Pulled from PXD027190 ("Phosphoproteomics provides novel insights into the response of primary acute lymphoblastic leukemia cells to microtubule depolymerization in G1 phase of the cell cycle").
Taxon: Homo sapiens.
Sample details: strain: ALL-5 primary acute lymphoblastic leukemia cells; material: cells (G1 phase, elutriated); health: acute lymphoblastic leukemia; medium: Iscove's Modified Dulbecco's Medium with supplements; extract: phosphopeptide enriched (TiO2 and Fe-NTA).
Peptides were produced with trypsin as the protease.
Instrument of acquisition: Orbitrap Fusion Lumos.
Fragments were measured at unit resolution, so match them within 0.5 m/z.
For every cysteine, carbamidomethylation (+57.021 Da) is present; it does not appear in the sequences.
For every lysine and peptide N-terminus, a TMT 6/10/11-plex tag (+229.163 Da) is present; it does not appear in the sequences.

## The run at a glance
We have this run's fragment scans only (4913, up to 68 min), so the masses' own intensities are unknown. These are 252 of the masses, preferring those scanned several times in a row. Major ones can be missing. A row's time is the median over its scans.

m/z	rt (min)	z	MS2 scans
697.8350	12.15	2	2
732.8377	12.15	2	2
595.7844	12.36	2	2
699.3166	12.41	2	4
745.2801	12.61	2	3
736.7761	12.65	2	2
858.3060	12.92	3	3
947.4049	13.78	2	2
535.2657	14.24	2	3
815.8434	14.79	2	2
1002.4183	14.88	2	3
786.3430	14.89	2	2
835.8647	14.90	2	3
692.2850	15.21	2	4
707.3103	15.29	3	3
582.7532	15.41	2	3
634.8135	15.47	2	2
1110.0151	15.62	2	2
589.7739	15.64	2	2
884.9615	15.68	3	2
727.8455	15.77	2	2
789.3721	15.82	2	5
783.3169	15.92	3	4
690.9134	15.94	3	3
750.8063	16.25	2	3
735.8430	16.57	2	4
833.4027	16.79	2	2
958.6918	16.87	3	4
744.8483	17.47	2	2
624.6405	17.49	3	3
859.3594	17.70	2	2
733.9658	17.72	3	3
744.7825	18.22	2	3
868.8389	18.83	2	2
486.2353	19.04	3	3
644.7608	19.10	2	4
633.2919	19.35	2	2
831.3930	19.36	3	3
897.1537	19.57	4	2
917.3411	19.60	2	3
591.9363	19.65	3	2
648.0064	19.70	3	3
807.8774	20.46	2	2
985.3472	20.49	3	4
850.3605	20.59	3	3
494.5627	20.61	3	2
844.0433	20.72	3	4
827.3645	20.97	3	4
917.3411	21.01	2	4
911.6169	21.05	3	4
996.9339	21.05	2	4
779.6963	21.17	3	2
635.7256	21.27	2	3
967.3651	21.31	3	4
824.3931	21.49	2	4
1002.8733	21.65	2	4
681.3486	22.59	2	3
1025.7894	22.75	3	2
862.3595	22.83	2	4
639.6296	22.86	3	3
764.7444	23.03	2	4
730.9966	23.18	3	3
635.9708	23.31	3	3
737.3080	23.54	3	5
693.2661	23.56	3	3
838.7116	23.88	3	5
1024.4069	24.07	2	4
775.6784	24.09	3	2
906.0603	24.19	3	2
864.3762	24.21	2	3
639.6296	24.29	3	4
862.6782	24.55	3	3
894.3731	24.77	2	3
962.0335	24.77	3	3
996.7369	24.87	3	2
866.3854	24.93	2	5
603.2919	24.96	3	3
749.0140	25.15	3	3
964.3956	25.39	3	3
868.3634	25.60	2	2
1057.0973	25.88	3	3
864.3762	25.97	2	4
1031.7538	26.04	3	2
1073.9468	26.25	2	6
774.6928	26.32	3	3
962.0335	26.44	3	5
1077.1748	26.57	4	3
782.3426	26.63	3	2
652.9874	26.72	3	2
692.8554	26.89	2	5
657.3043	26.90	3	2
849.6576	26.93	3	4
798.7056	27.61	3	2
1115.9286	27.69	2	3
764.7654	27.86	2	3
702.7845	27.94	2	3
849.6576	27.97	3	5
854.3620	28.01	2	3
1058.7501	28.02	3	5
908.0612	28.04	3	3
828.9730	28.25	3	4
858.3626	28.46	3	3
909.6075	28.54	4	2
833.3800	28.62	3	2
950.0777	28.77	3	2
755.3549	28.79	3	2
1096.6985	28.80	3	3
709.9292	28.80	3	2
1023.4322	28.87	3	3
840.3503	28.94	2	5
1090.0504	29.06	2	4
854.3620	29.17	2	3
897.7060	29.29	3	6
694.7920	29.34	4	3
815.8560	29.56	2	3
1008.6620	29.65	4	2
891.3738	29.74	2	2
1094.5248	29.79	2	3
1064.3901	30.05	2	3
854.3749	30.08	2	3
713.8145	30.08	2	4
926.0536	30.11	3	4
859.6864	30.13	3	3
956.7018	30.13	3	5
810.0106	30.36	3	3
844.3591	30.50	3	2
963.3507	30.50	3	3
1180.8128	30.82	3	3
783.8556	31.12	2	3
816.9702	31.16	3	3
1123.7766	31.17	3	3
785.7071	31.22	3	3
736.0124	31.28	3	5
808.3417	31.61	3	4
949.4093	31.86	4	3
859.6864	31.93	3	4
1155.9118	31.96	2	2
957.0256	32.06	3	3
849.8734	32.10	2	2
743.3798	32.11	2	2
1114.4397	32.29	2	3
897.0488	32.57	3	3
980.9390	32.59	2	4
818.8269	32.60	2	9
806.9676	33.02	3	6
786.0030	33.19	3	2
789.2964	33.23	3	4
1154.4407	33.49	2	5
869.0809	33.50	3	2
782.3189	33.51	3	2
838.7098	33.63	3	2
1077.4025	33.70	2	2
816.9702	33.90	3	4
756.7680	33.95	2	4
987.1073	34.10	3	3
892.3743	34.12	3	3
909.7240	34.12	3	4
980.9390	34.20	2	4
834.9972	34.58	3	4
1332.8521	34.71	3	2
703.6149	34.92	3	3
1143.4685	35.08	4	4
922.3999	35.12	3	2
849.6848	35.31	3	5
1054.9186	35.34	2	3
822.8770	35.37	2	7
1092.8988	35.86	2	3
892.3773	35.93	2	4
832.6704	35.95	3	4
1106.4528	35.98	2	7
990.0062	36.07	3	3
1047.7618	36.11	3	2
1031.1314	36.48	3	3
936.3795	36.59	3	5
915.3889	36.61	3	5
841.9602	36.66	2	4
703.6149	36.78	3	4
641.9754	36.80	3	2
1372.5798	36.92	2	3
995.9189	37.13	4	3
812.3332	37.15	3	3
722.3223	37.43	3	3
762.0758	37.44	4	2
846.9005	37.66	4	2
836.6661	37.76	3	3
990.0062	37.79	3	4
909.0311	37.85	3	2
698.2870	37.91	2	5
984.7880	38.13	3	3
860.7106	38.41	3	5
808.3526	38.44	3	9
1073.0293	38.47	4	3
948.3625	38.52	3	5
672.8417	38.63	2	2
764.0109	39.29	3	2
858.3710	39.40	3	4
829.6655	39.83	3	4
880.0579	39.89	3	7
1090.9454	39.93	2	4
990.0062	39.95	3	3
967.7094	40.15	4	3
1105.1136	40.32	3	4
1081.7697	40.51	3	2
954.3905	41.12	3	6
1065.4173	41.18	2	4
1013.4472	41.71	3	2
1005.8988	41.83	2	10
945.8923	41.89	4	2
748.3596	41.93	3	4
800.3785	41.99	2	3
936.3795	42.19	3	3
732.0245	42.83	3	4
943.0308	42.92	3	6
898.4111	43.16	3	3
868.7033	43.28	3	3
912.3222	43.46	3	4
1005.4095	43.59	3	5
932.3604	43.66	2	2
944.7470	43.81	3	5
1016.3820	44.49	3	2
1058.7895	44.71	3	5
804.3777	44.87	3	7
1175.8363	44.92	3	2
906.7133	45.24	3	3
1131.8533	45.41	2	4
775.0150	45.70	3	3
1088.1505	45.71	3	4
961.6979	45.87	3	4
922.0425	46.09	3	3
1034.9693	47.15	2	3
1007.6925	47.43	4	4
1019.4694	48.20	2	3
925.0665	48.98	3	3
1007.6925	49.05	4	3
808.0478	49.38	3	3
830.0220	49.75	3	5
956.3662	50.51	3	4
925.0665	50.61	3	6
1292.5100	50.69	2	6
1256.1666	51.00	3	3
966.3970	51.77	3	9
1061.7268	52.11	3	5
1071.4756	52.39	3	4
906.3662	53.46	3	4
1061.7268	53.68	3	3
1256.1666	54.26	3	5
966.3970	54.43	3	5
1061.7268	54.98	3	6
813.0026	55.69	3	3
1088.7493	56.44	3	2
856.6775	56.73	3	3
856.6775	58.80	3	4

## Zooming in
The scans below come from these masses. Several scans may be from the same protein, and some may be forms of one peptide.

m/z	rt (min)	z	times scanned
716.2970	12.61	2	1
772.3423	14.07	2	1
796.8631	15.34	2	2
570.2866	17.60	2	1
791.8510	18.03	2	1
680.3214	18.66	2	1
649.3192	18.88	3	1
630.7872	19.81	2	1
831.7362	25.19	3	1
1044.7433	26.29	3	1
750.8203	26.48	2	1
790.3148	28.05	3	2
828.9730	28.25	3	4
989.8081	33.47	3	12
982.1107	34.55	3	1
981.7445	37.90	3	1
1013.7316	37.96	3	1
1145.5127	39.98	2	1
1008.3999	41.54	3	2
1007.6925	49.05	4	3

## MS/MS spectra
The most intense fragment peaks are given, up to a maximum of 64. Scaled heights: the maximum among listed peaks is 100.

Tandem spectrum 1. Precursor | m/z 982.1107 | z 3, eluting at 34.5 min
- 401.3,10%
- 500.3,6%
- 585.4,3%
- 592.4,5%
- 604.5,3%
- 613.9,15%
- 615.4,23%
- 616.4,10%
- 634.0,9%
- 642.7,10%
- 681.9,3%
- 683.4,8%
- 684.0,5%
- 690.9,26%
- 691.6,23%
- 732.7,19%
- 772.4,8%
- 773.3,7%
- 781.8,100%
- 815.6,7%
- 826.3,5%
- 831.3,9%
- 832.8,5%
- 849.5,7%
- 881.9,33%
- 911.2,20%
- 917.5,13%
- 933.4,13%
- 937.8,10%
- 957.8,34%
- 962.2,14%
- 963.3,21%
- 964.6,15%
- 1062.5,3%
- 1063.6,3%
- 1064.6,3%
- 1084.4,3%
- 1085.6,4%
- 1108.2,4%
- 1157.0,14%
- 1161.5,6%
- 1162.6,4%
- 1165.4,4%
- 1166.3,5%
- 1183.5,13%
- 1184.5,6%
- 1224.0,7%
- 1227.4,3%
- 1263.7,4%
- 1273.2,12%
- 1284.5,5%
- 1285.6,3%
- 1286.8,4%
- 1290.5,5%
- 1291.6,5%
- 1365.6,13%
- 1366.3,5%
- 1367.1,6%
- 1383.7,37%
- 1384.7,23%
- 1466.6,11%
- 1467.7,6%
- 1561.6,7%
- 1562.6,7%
Explained peaks: 401.3 y3; 613.9 y11^2; 615.4 y5; 616.4 y5+i; 642.7 y12^2 or b10^2; 681.9 y13-H2O^2; 690.9 y13^2; 732.7 y14-H3PO4^2; 772.4 y14-H2O^2; 781.8 y14^2 or y15-H3PO4^2; 815.6 y7; 826.3 b5; 831.3 b13^2 or y15^2; 832.8 y16-H3PO4^2; 881.9 y16^2; 1084.4 b8; 1085.6 b9-H3PO4; 1157.0 b20-H2O^2 or b20-NH3^2; 1183.5 b9; 1184.5 b9+i; 1263.7 b22-H2O^2; 1284.5 b10; 1365.6 b11-H2O; 1383.7 b11; 1384.7 b11+i; 1466.6 b12-H3PO4; 1467.7 b12-H3PO4+i; 1561.6 y14; 1562.6 y14+i
Candidates, best first:
  S[Phospho]NSIDGSNVTVT[Phospho]PGPGEQTVDVEPR, speculative, 35%
  SNS[Phospho]IDGSNVTVT[Phospho]PGPGEQTVDVEPR, speculative, 30%
  S[Phospho]NSIDGSNVT[Phospho]VTPGPGEQTVDVEPR, speculative, 15%
  SNS[Phospho]IDGSNVT[Phospho]VTPGPGEQTVDVEPR, speculative, 10%
Same sequence; the site is what is uncertain.

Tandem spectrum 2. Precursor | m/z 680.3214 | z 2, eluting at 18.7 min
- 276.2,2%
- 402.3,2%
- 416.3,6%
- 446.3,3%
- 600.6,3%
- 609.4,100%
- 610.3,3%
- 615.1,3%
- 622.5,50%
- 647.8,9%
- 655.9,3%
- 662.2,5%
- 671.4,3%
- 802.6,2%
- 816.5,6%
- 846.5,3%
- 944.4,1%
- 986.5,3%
Explained peaks: 276.2 y2; 416.3 b2; 446.3 y4-H3PO4; 671.4 precursor-H2O^2; 816.5 b6; 846.5 y8-H3PO4; 986.5 b8-H3PO4
Candidates, best first:
  ADTGLETS[Phospho]TR, fair, 70%
  ADTGLET[Phospho]STR, speculative, 15%
  other, speculative, 15%
Same sequence; the site is what is uncertain.

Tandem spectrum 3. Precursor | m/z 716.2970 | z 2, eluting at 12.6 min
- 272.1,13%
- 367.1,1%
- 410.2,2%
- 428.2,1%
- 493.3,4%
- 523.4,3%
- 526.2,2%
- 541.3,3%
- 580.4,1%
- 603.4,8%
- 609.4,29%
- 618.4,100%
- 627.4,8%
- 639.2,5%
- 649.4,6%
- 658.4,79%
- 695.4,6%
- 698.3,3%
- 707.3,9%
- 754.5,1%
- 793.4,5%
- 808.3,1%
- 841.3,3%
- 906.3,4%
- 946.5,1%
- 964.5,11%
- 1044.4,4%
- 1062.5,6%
Explained peaks: 272.1 y2; 367.1 b1; 428.2 y4-H3PO4; 493.3 b3-H3PO4; 526.2 y4; 541.3 y5-H3PO4; 639.2 y5; 695.4 b5-H3PO4; 707.3 precursor-H2O^2; 793.4 b5; 808.3 b6-H3PO4; 841.3 y7; 906.3 b6; 1062.5 b8-H3PO4
Candidates, best first:
  HGS[Phospho]SDISS[Phospho]PR, good, 85%
  HGS[Phospho]SDIS[Phospho]SPR, speculative, 5%
  HGSS[Phospho]DISS[Phospho]PR, speculative, 5%
Same sequence; the site is what is uncertain.

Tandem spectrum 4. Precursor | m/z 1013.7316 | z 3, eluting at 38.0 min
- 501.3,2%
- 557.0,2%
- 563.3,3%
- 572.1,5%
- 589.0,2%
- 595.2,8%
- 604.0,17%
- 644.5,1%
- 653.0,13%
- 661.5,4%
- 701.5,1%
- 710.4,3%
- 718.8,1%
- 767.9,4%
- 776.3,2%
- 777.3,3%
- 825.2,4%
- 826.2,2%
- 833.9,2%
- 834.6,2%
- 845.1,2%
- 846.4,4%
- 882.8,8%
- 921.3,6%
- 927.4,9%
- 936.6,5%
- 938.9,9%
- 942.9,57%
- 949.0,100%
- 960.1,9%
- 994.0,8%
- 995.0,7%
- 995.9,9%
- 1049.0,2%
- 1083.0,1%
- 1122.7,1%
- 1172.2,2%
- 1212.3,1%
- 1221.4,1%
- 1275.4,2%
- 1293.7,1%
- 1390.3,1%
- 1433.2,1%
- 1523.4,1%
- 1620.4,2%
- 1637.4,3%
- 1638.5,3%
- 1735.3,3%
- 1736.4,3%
Explained peaks: 501.3 b3; 589.0 y14^3; 604.0 y10-H3PO4^2; 653.0 y10^2; 661.5 y11-H3PO4^2; 710.4 y11^2; 767.9 y12^2; 777.3 b5; 825.2 y13^2; 833.9 y14-H3PO4^2; 846.4 b6-H3PO4; 882.8 y14^2; 927.4 b6-NH3; 995.9 y16-H2O^2; 1637.4 b13-H3PO4; 1638.5 b13-H3PO4+i
Candidates, best first:
  GVDFES[Phospho]SEDDDDDPFM[Oxidation]NTS[Phospho]SLRR, speculative, 25%
  GVDFES[Phospho]SEDDDDDPFM[Oxidation]NTSS[Phospho]LRR, speculative, 25%
  GVDFESS[Phospho]EDDDDDPFM[Oxidation]NTS[Phospho]SLRR, speculative, 20%
  GVDFESS[Phospho]EDDDDDPFM[Oxidation]NTSS[Phospho]LRR, speculative, 20%
  other, speculative, 10%
Same sequence; the site is what is uncertain.

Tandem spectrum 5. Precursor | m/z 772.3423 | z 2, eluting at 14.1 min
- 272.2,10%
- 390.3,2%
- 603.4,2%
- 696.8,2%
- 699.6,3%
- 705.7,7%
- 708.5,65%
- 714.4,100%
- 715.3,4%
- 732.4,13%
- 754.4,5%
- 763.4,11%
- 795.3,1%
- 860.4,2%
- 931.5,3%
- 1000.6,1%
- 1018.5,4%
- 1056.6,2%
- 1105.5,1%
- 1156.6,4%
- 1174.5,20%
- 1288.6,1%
Explained peaks: 272.2 y2; 390.3 b1; 603.4 b4; 714.4 y7-H3PO4 or b5-H2O; 732.4 b5; 763.4 precursor-H2O^2; 795.3 y7-NH3; 860.4 b6; 931.5 b7; 1000.6 b8-H2O; 1018.5 b8; 1056.6 y11-H3PO4; 1105.5 b9; 1174.5 b10-H3PO4
Candidates, best first:
  CGGVEQASSS[Phospho]PR, firm, 98%

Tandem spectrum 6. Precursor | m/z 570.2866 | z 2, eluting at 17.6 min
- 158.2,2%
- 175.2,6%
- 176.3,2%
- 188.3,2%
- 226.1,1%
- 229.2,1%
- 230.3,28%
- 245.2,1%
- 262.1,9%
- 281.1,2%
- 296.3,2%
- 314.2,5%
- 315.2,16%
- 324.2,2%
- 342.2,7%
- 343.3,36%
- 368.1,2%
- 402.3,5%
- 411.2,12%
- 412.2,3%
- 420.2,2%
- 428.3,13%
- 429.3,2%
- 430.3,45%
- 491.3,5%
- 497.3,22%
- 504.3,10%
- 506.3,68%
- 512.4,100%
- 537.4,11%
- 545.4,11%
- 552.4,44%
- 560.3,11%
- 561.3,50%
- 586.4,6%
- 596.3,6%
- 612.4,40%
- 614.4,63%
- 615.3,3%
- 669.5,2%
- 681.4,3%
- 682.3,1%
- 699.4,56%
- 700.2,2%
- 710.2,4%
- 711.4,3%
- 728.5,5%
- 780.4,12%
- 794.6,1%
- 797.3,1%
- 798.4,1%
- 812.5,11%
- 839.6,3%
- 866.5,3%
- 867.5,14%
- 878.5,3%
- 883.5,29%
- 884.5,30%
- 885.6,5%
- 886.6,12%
Explained peaks: 175.2 y1; 262.1 y2; 315.2 a1; 343.3 b1; 402.3 a2; 411.2 y3-H2O; 428.3 y4-H3PO4; 430.3 b2; 561.3 precursor-H2O^2; 586.4 a4; 612.4 y6-H3PO4; 614.4 b4; 615.3 b4+i; 699.4 y7-H3PO4; 700.2 y7-H3PO4+i; 710.2 y6; 780.4 b6-H3PO4; 867.5 b7-H3PO4; 878.5 b6
Candidates, best first:
  LSPSPS[Phospho]SR, fair, 70%
  LSPSPSS[Phospho]R, speculative, 25%
Same sequence; the site is what is uncertain.

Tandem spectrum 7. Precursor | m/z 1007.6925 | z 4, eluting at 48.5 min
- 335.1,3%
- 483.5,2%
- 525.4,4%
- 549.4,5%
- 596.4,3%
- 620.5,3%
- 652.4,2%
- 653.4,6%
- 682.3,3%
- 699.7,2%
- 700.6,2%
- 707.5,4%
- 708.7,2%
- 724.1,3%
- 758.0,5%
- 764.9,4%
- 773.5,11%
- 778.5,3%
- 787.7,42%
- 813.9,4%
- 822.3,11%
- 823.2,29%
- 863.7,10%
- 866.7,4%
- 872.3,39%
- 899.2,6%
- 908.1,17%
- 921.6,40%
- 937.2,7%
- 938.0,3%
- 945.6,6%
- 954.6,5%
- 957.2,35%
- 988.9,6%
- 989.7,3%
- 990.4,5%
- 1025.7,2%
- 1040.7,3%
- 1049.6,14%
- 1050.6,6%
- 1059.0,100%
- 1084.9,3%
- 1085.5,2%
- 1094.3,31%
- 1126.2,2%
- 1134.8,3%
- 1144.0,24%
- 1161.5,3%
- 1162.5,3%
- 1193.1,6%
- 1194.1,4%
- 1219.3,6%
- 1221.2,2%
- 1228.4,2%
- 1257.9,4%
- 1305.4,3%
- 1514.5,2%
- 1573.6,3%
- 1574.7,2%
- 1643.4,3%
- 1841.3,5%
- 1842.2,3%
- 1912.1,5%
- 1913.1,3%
Explained peaks: -
Candidates, best first: unknown

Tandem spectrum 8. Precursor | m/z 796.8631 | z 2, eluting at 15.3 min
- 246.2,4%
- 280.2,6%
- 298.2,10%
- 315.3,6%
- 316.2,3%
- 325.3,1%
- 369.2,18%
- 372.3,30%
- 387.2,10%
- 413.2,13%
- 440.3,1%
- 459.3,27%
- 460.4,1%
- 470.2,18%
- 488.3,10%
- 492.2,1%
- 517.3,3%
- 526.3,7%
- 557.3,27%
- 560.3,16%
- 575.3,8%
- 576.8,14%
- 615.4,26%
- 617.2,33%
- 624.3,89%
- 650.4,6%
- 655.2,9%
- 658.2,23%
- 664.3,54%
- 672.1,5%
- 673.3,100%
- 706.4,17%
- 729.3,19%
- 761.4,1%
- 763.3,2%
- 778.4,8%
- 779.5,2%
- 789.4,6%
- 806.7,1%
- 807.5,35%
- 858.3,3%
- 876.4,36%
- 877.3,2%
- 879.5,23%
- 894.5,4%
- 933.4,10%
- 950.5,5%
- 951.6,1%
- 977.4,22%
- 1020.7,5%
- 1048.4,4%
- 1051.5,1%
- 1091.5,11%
Explained peaks: -
Candidates, best first: no reliable match

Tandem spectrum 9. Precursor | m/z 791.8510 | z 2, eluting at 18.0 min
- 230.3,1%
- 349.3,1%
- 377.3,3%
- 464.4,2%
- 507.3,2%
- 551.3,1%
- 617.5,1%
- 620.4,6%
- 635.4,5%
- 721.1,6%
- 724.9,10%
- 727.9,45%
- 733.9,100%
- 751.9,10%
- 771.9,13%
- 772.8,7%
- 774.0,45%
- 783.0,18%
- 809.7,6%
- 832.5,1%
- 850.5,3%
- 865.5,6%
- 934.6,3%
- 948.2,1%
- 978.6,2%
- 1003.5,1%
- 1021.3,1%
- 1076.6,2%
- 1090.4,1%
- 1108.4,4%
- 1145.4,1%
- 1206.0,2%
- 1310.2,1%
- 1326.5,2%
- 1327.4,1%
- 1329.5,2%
Explained peaks: 349.3 a1; 377.3 b1; 464.4 b2; 507.3 y5; 620.4 b4-H3PO4; 635.4 y6; 783.0 precursor-H2O^2; 850.5 b6-H3PO4; 865.5 y8; 934.6 y9-H3PO4; 978.6 b7-H3PO4; 1076.6 b7; 1108.4 y11-H3PO4
Candidates, best first:
  FSSS[Phospho]TEQSSASR, good, 95%

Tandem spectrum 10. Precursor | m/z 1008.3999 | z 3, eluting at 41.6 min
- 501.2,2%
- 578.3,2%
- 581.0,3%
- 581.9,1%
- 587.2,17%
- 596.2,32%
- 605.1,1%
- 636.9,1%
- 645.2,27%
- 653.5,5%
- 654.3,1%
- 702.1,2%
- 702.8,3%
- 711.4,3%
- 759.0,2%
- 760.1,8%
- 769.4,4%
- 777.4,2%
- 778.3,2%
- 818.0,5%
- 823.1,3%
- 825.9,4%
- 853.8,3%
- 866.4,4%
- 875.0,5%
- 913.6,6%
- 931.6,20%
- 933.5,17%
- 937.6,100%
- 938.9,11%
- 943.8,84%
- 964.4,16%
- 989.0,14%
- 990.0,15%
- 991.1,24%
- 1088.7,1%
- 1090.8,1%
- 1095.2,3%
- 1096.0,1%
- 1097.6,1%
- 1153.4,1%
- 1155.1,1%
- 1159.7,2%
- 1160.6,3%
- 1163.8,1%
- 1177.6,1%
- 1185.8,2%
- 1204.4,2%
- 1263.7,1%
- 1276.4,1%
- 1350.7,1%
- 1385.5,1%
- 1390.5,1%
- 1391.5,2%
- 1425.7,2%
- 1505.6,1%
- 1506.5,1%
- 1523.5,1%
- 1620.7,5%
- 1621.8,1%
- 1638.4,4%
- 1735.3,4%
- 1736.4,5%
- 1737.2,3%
Explained peaks: 596.2 y10-H3PO4^2 or y9^2; 645.2 y10^2; 653.5 y11-H3PO4^2; 702.8 y11^2; 777.4 b5; 825.9 y14-H3PO4^2; 875.0 y14^2; 913.6 y7; 933.5 b7-H3PO4; 1160.6 b8; 1177.6 b9-H3PO4; 1505.6 b11; 1506.5 b11+i; 1620.7 b12; 1621.8 b12+i
Candidates, best first:
  GVDFES[Phospho]SEDDDDDPFMNTSS[Phospho]LRR, speculative, 25%
  GVDFES[Phospho]SEDDDDDPFMNTS[Phospho]SLRR, speculative, 25%
  GVDFESS[Phospho]EDDDDDPFMNTSS[Phospho]LRR, speculative, 15%
  GVDFESS[Phospho]EDDDDDPFMNTS[Phospho]SLRR, speculative, 15%
Same sequence; the site is what is uncertain.

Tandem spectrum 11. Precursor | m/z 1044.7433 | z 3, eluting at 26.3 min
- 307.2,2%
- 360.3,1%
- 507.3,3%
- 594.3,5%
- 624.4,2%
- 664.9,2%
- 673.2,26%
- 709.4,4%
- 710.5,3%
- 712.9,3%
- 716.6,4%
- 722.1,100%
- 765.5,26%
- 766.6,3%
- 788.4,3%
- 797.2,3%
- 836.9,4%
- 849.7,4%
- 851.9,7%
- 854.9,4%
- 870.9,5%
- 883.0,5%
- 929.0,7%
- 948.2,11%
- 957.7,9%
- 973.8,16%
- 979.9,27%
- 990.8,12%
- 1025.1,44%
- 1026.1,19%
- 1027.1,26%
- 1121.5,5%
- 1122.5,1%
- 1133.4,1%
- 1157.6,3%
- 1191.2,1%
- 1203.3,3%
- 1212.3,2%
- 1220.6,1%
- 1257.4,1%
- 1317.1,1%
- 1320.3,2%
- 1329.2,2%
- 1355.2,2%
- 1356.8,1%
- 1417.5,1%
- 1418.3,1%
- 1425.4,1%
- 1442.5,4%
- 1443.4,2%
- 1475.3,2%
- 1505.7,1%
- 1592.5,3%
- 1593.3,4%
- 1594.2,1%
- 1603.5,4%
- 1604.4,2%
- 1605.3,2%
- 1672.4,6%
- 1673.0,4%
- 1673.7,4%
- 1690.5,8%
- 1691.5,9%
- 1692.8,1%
Explained peaks: 507.3 y4; 594.3 y5; 673.2 y11^2 or y12-H3PO4^2; 716.6 y13-H3PO4^2; 722.1 y12^2; 765.5 y13^2; 836.9 b15-H2O^2; 957.7 y17-H3PO4^2; 1121.5 b10; 1122.5 b10+i; 1133.4 y9; 1203.3 b21-H2O^2; 1212.3 b21^2; 1417.5 b12; 1418.3 b12+i; 1442.5 y12; 1443.4 y12+i; 1603.5 b14; 1604.4 b14+i; 1690.5 b15; 1691.5 b15+i
Candidates, best first:
  GTSDSSSGNVS[Phospho]EGESPPDS[Phospho]QEDSFQGR, tentative, 60%
  GTSDS[Phospho]SSGNVSEGESPPDS[Phospho]QEDSFQGR, speculative, 10%
  GTSDSS[Phospho]SGNVSEGESPPDS[Phospho]QEDSFQGR, speculative, 5%
  GTSDSSS[Phospho]GNVSEGESPPDS[Phospho]QEDSFQGR, speculative, 5%
  other, speculative, 20%
Same sequence; the site is what is uncertain.

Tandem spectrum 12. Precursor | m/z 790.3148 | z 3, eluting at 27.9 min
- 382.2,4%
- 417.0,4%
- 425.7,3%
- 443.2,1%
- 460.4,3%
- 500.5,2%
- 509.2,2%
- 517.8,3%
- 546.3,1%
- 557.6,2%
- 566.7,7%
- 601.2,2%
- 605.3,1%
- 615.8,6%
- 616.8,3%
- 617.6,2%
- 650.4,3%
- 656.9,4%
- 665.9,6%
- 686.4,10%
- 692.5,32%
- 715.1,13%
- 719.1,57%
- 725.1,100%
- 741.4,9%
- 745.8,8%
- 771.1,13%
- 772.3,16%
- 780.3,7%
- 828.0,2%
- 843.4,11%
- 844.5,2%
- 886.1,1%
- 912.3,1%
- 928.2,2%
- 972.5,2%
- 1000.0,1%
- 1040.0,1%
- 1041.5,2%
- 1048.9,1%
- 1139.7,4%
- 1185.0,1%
Explained peaks: -
Candidates, best first: unknown

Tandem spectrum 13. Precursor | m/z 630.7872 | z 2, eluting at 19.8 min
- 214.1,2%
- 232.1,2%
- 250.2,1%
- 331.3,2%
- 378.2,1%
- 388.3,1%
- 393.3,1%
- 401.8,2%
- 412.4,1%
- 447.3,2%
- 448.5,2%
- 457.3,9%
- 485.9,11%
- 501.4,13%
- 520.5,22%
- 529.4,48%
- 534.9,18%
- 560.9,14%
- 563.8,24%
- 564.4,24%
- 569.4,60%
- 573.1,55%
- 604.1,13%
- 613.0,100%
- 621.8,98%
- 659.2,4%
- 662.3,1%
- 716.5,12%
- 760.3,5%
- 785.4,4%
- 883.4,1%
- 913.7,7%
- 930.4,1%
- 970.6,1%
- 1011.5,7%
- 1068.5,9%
Explained peaks: 250.2 y3; 331.3 b1; 378.2 y4; 388.3 b2; 447.3 y5-H3PO4; 501.4 b3; 529.4 b9-H3PO4^2; 621.8 precursor-H2O^2; 659.2 y6; 662.3 y7-H3PO4; 716.5 b5; 760.3 y7; 785.4 b6-H3PO4; 913.7 b7-H3PO4; 970.6 b8-H3PO4; 1011.5 b7; 1068.5 b8
Candidates, best first:
  TGLTNS[Phospho]QGSS, good, 95%
  TGLT[Phospho]NSQGSS, speculative, 5%
Same sequence; the site is what is uncertain.

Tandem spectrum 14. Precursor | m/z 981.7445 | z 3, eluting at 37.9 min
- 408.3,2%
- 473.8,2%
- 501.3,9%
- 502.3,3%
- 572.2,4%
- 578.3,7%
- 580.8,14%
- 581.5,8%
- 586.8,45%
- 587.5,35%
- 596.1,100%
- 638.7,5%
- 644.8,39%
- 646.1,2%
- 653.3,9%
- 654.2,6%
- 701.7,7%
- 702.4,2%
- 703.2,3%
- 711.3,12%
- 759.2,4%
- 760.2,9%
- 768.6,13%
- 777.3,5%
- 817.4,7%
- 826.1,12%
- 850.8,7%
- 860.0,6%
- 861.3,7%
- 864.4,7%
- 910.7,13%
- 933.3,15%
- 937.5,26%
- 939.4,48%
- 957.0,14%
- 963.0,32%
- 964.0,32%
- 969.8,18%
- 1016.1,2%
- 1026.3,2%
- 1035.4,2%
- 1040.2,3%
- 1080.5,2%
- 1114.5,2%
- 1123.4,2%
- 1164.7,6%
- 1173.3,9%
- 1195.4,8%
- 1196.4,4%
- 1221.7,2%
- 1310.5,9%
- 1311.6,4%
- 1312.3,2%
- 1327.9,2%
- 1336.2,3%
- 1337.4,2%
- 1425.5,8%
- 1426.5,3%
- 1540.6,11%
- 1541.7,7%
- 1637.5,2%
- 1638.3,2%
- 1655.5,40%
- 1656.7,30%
Explained peaks: 408.3 y7-H3PO4^2; 473.8 y8-H3PO4^2; 501.3 b3; 502.3 b3+i; 596.1 y10-H3PO4^2 or y9^2; 644.8 y10^2; 653.3 y11-H3PO4^2; 702.4 y11^2; 711.3 y12-H3PO4^2; 760.2 y12^2 or y19-H2O^3; 768.6 y13-H3PO4^2; 777.3 b5; 817.4 y13^2; 826.1 y14-H3PO4^2; 864.4 b6; 933.3 b7-H2O; 1016.1 b16^2; 1080.5 b8; 1195.4 b9; 1196.4 b9+i; 1310.5 b10; 1311.6 b10+i; 1336.2 b22-H3PO4^2; 1425.5 b11; 1426.5 b11+i; 1540.6 b12; 1541.7 b12+i; 1637.5 b13-H2O; 1655.5 b13; 1656.7 b13+i
Candidates, best first:
  GVDFESSEDDDDDPFMNTS[Phospho]SLRR, tentative, 45%
  GVDFESSEDDDDDPFMNTSS[Phospho]LRR, tentative, 40%
  GVDFESSEDDDDDPFMNT[Phospho]SSLRR, speculative, 10%
Same sequence; the site is what is uncertain.

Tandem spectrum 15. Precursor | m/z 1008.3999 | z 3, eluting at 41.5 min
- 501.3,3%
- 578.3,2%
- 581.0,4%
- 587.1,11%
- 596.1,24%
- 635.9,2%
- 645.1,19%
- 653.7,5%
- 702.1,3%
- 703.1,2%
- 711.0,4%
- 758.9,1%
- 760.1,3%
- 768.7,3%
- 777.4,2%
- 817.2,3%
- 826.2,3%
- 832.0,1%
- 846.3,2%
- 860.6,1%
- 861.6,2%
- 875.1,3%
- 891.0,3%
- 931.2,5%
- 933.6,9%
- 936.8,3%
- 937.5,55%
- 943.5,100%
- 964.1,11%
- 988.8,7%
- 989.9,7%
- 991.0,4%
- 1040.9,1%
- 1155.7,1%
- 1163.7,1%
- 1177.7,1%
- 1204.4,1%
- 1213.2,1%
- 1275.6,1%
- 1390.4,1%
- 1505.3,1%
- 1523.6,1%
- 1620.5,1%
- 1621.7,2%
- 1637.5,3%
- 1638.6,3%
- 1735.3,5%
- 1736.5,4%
Explained peaks: 501.3 b3; 596.1 y10-H3PO4^2 or y9^2; 645.1 y10^2; 653.7 y11-H3PO4^2; 711.0 y12-H3PO4^2; 768.7 y13-H3PO4^2; 777.4 b5; 817.2 y13^2; 826.2 y14-H3PO4^2; 846.3 b6-H3PO4; 875.1 y14^2; 933.6 b7-H3PO4; 1620.5 b12; 1621.7 b12+i; 1637.5 b13-H3PO4; 1638.6 b13-H3PO4+i
Candidates, best first:
  GVDFES[Phospho]SEDDDDDPFMNTSS[Phospho]LRR, speculative, 30%
  GVDFES[Phospho]SEDDDDDPFMNTS[Phospho]SLRR, speculative, 25%
  GVDFESS[Phospho]EDDDDDPFMNTSS[Phospho]LRR, speculative, 10%
  GVDFESS[Phospho]EDDDDDPFMNTS[Phospho]SLRR, speculative, 10%
  other, speculative, 25%
Same sequence; the site is what is uncertain.

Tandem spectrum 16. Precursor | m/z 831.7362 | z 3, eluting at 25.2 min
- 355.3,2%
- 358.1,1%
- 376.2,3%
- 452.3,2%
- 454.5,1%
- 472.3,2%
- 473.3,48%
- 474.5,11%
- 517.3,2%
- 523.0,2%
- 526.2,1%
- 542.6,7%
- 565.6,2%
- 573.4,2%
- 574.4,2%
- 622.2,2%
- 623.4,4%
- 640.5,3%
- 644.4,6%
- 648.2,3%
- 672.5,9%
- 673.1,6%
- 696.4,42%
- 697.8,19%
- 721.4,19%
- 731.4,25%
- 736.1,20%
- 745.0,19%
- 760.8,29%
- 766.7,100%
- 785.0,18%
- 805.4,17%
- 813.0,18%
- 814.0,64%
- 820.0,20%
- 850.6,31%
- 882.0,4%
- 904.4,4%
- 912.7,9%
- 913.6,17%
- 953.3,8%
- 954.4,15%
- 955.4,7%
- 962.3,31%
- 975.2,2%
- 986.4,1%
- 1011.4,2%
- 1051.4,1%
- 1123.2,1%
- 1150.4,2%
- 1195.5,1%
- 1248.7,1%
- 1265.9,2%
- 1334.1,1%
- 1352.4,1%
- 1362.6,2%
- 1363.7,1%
Explained peaks: 376.2 y1; 472.3 b2; 473.3 y2; 517.3 y8-H3PO4^2; 640.5 y3; 644.4 b4; 672.5 y11-H3PO4^2; 696.4 y5-H3PO4; 721.4 y11^2; 731.4 b5; 745.0 b13-H3PO4^2; 805.4 y12^2; 850.6 b14^2; 882.0 y14^2; 954.4 b8-H3PO4; 955.4 b8-H3PO4+i; 962.3 b17-H3PO4^2; 1362.6 b11; 1363.7 b11+i
Candidates, best first:
  QNTASPGS[Phospho]PVNSHLPGS[Phospho]PK, good, 95%

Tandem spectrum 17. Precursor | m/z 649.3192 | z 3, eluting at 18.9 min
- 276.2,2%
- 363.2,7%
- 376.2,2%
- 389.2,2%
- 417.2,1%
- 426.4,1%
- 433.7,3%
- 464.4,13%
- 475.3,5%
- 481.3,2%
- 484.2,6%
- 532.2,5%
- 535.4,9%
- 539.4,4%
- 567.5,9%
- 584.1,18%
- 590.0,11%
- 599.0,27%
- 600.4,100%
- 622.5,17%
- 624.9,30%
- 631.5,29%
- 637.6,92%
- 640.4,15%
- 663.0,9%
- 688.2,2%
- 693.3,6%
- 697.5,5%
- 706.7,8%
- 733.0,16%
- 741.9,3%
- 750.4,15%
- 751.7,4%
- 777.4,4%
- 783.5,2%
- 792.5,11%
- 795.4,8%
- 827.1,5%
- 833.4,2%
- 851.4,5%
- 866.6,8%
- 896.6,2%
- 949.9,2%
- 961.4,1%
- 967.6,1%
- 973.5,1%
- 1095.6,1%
Explained peaks: 363.2 y3; 464.4 y4; 535.4 y5; 539.4 b8-H2O^2; 567.5 y12-H2O^2 or a3; 590.0 b9-H2O^2; 599.0 b9^2; 622.5 y6; 663.0 b11^2; 693.3 y7; 706.7 b12^2; 733.0 b13-H2O^2; 741.9 b13^2; 750.4 y8; 777.4 b5-H2O; 792.5 b14^2; 795.4 b5; 827.1 b15-H2O^2; 851.4 y9; 866.6 b6; 1095.6 b8
Candidates, best first:
  TS[Phospho]PTVATQTGASATSTR, good, 90%
  T[Phospho]SPTVATQTGASATSTR, speculative, 5%
Same sequence; the site is what is uncertain.

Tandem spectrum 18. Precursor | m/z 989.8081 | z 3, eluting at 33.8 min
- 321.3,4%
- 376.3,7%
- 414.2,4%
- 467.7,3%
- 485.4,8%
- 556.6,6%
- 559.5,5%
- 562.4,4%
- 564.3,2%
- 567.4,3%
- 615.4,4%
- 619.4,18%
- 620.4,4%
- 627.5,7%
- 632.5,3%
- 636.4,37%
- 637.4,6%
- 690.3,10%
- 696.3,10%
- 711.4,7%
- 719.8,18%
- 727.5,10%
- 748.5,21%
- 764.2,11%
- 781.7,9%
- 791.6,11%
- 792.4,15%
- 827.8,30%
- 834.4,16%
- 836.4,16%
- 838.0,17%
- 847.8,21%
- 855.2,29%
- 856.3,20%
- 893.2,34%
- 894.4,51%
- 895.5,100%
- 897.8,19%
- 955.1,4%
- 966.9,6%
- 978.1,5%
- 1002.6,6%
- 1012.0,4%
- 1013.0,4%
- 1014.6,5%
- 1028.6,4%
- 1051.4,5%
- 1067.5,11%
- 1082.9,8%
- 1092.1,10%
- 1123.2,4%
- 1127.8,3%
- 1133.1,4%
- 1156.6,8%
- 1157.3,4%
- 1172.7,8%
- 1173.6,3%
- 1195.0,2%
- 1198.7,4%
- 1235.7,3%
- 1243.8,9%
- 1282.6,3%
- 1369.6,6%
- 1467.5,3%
Explained peaks: -
Candidates, best first: no peptide assigned

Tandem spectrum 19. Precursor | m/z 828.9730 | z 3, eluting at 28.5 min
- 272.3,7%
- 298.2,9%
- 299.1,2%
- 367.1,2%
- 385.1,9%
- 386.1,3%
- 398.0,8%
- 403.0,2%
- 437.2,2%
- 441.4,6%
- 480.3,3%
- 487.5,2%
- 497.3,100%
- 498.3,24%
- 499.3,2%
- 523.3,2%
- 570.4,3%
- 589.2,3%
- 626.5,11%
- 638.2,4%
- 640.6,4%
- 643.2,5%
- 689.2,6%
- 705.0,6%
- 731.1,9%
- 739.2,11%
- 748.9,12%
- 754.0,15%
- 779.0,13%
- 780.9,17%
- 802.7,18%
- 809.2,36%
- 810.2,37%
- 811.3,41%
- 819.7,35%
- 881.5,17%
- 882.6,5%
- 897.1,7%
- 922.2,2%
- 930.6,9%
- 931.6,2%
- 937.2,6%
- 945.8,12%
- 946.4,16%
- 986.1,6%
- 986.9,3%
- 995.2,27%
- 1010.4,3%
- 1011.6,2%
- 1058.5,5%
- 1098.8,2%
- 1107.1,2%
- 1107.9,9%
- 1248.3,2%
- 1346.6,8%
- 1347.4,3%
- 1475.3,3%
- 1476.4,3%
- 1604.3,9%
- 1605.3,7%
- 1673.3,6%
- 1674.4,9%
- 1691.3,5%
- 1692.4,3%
Explained peaks: -
Candidates, best first: unknown

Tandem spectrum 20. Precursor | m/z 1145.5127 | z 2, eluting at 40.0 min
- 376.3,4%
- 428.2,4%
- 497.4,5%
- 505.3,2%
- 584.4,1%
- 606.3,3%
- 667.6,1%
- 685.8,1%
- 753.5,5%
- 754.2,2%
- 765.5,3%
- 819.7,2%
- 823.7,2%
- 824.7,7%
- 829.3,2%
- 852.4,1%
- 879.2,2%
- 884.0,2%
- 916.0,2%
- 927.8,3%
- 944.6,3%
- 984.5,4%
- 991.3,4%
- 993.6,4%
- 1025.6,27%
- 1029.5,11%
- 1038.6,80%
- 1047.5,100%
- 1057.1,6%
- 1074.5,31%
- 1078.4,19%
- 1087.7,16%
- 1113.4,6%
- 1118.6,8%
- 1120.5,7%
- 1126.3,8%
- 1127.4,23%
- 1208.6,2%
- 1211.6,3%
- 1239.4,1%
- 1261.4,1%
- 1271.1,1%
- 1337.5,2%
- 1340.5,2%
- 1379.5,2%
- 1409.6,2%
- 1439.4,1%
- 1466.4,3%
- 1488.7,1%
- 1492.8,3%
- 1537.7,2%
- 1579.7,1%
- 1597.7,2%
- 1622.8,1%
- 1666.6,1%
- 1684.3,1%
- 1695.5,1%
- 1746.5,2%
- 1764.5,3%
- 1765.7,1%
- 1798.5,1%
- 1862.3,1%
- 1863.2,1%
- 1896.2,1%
Explained peaks: 376.3 y1; 428.2 b2; 497.4 b3-H3PO4; 505.3 y2; 584.4 b4-H3PO4; 753.5 y4; 765.5 b5-H2O; 824.7 y5; 852.4 b6-H3PO4; 1211.6 y8; 1239.4 b9-H3PO4; 1337.5 b9; 1409.6 y10-H3PO4; 1466.4 b10; 1537.7 b11; 1597.7 y12-H3PO4
Candidates, best first:
  VVS[Phospho]STS[Phospho]EEEEAFTEK, fair, 75%
  VVS[Phospho]ST[Phospho]SEEEEAFTEK, speculative, 5%
  other, speculative, 20%
Same sequence; the site is what is uncertain.

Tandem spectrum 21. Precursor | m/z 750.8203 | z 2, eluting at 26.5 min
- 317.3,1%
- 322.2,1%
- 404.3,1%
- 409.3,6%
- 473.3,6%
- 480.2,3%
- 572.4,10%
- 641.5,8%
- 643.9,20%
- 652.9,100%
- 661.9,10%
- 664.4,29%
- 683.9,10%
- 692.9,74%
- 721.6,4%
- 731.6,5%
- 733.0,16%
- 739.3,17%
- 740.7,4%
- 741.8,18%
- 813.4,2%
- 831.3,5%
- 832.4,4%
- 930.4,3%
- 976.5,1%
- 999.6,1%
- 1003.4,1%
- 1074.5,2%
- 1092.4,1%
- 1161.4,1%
Explained peaks: 322.2 y2; 409.3 y3; 473.3 b3-H3PO4; 480.2 y4; 572.4 b4-H3PO4; 664.4 y6; 739.3 b5-H3PO4; 741.8 precursor-H2O^2; 831.3 y7; 930.4 y8; 1003.4 b7-H2O; 1074.5 b8-H2O; 1092.4 b8; 1161.4 b9-H2O
Candidates, best first:
  SSS[Phospho]VS[Phospho]PSASFR, good, 95%

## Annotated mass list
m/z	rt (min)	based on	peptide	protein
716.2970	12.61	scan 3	HGS[Phospho]SDISS[Phospho]PR (site uncertain)	BUD13
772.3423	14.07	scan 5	CGGVEQASSS[Phospho]PR	ZMYM4
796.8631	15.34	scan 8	no label	-
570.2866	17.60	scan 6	LSPSPS[Phospho]SR (site uncertain)	LMNB1 (or a close relative)
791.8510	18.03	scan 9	FSSS[Phospho]TEQSSASR	DVL2 (or a close relative)
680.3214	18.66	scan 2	ADTGLETS[Phospho]TR (site uncertain)	MRE11
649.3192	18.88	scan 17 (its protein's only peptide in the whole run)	TS[Phospho]PTVATQTGASATSTR (site uncertain)	FAM117B (rests on one peptide)
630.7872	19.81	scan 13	TGLTNS[Phospho]QGSS (site uncertain)	LEMD3
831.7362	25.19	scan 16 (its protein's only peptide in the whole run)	QNTASPGS[Phospho]PVNSHLPGS[Phospho]PK	PSD4 (rests on one peptide)
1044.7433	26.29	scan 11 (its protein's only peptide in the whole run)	GTSDSSSGNVS[Phospho]EGESPPDS[Phospho]QEDSFQGR (site uncertain)	PHF10 (rests on one peptide)
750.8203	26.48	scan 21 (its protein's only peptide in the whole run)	SSS[Phospho]VS[Phospho]PSASFR	TLE4 (rests on one peptide)
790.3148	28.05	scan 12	no label	-
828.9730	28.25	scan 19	no label	-
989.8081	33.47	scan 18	no label	-
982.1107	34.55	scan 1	S[Phospho]NSIDGSNVTVT[Phospho]PGPGEQTVDVEPR (site uncertain)	TRERF1
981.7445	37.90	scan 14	GVDFESSEDDDDDPFMNTS[Phospho]SLRR (site uncertain)	MRE11
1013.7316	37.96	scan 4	GVDFES[Phospho]SEDDDDDPFM[Oxidation]NTS[Phospho]SLRR (site uncertain)	MRE11
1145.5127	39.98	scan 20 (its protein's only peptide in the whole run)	VVS[Phospho]STS[Phospho]EEEEAFTEK (site uncertain)	OXR1 (rests on one peptide)
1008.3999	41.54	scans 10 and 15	GVDFES[Phospho]SEDDDDDPFMNTSS[Phospho]LRR (only a guess)	MRE11, if the peptide is right
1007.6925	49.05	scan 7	no label	-

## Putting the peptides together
- Scans 2, 4, 10 and 14: 2 peptides of Double-strand break repair protein MRE11 (MRE11, P49959). These scans cover residues 595-604 and 683-705 of its 708 residues. Scan 15 may belong here too.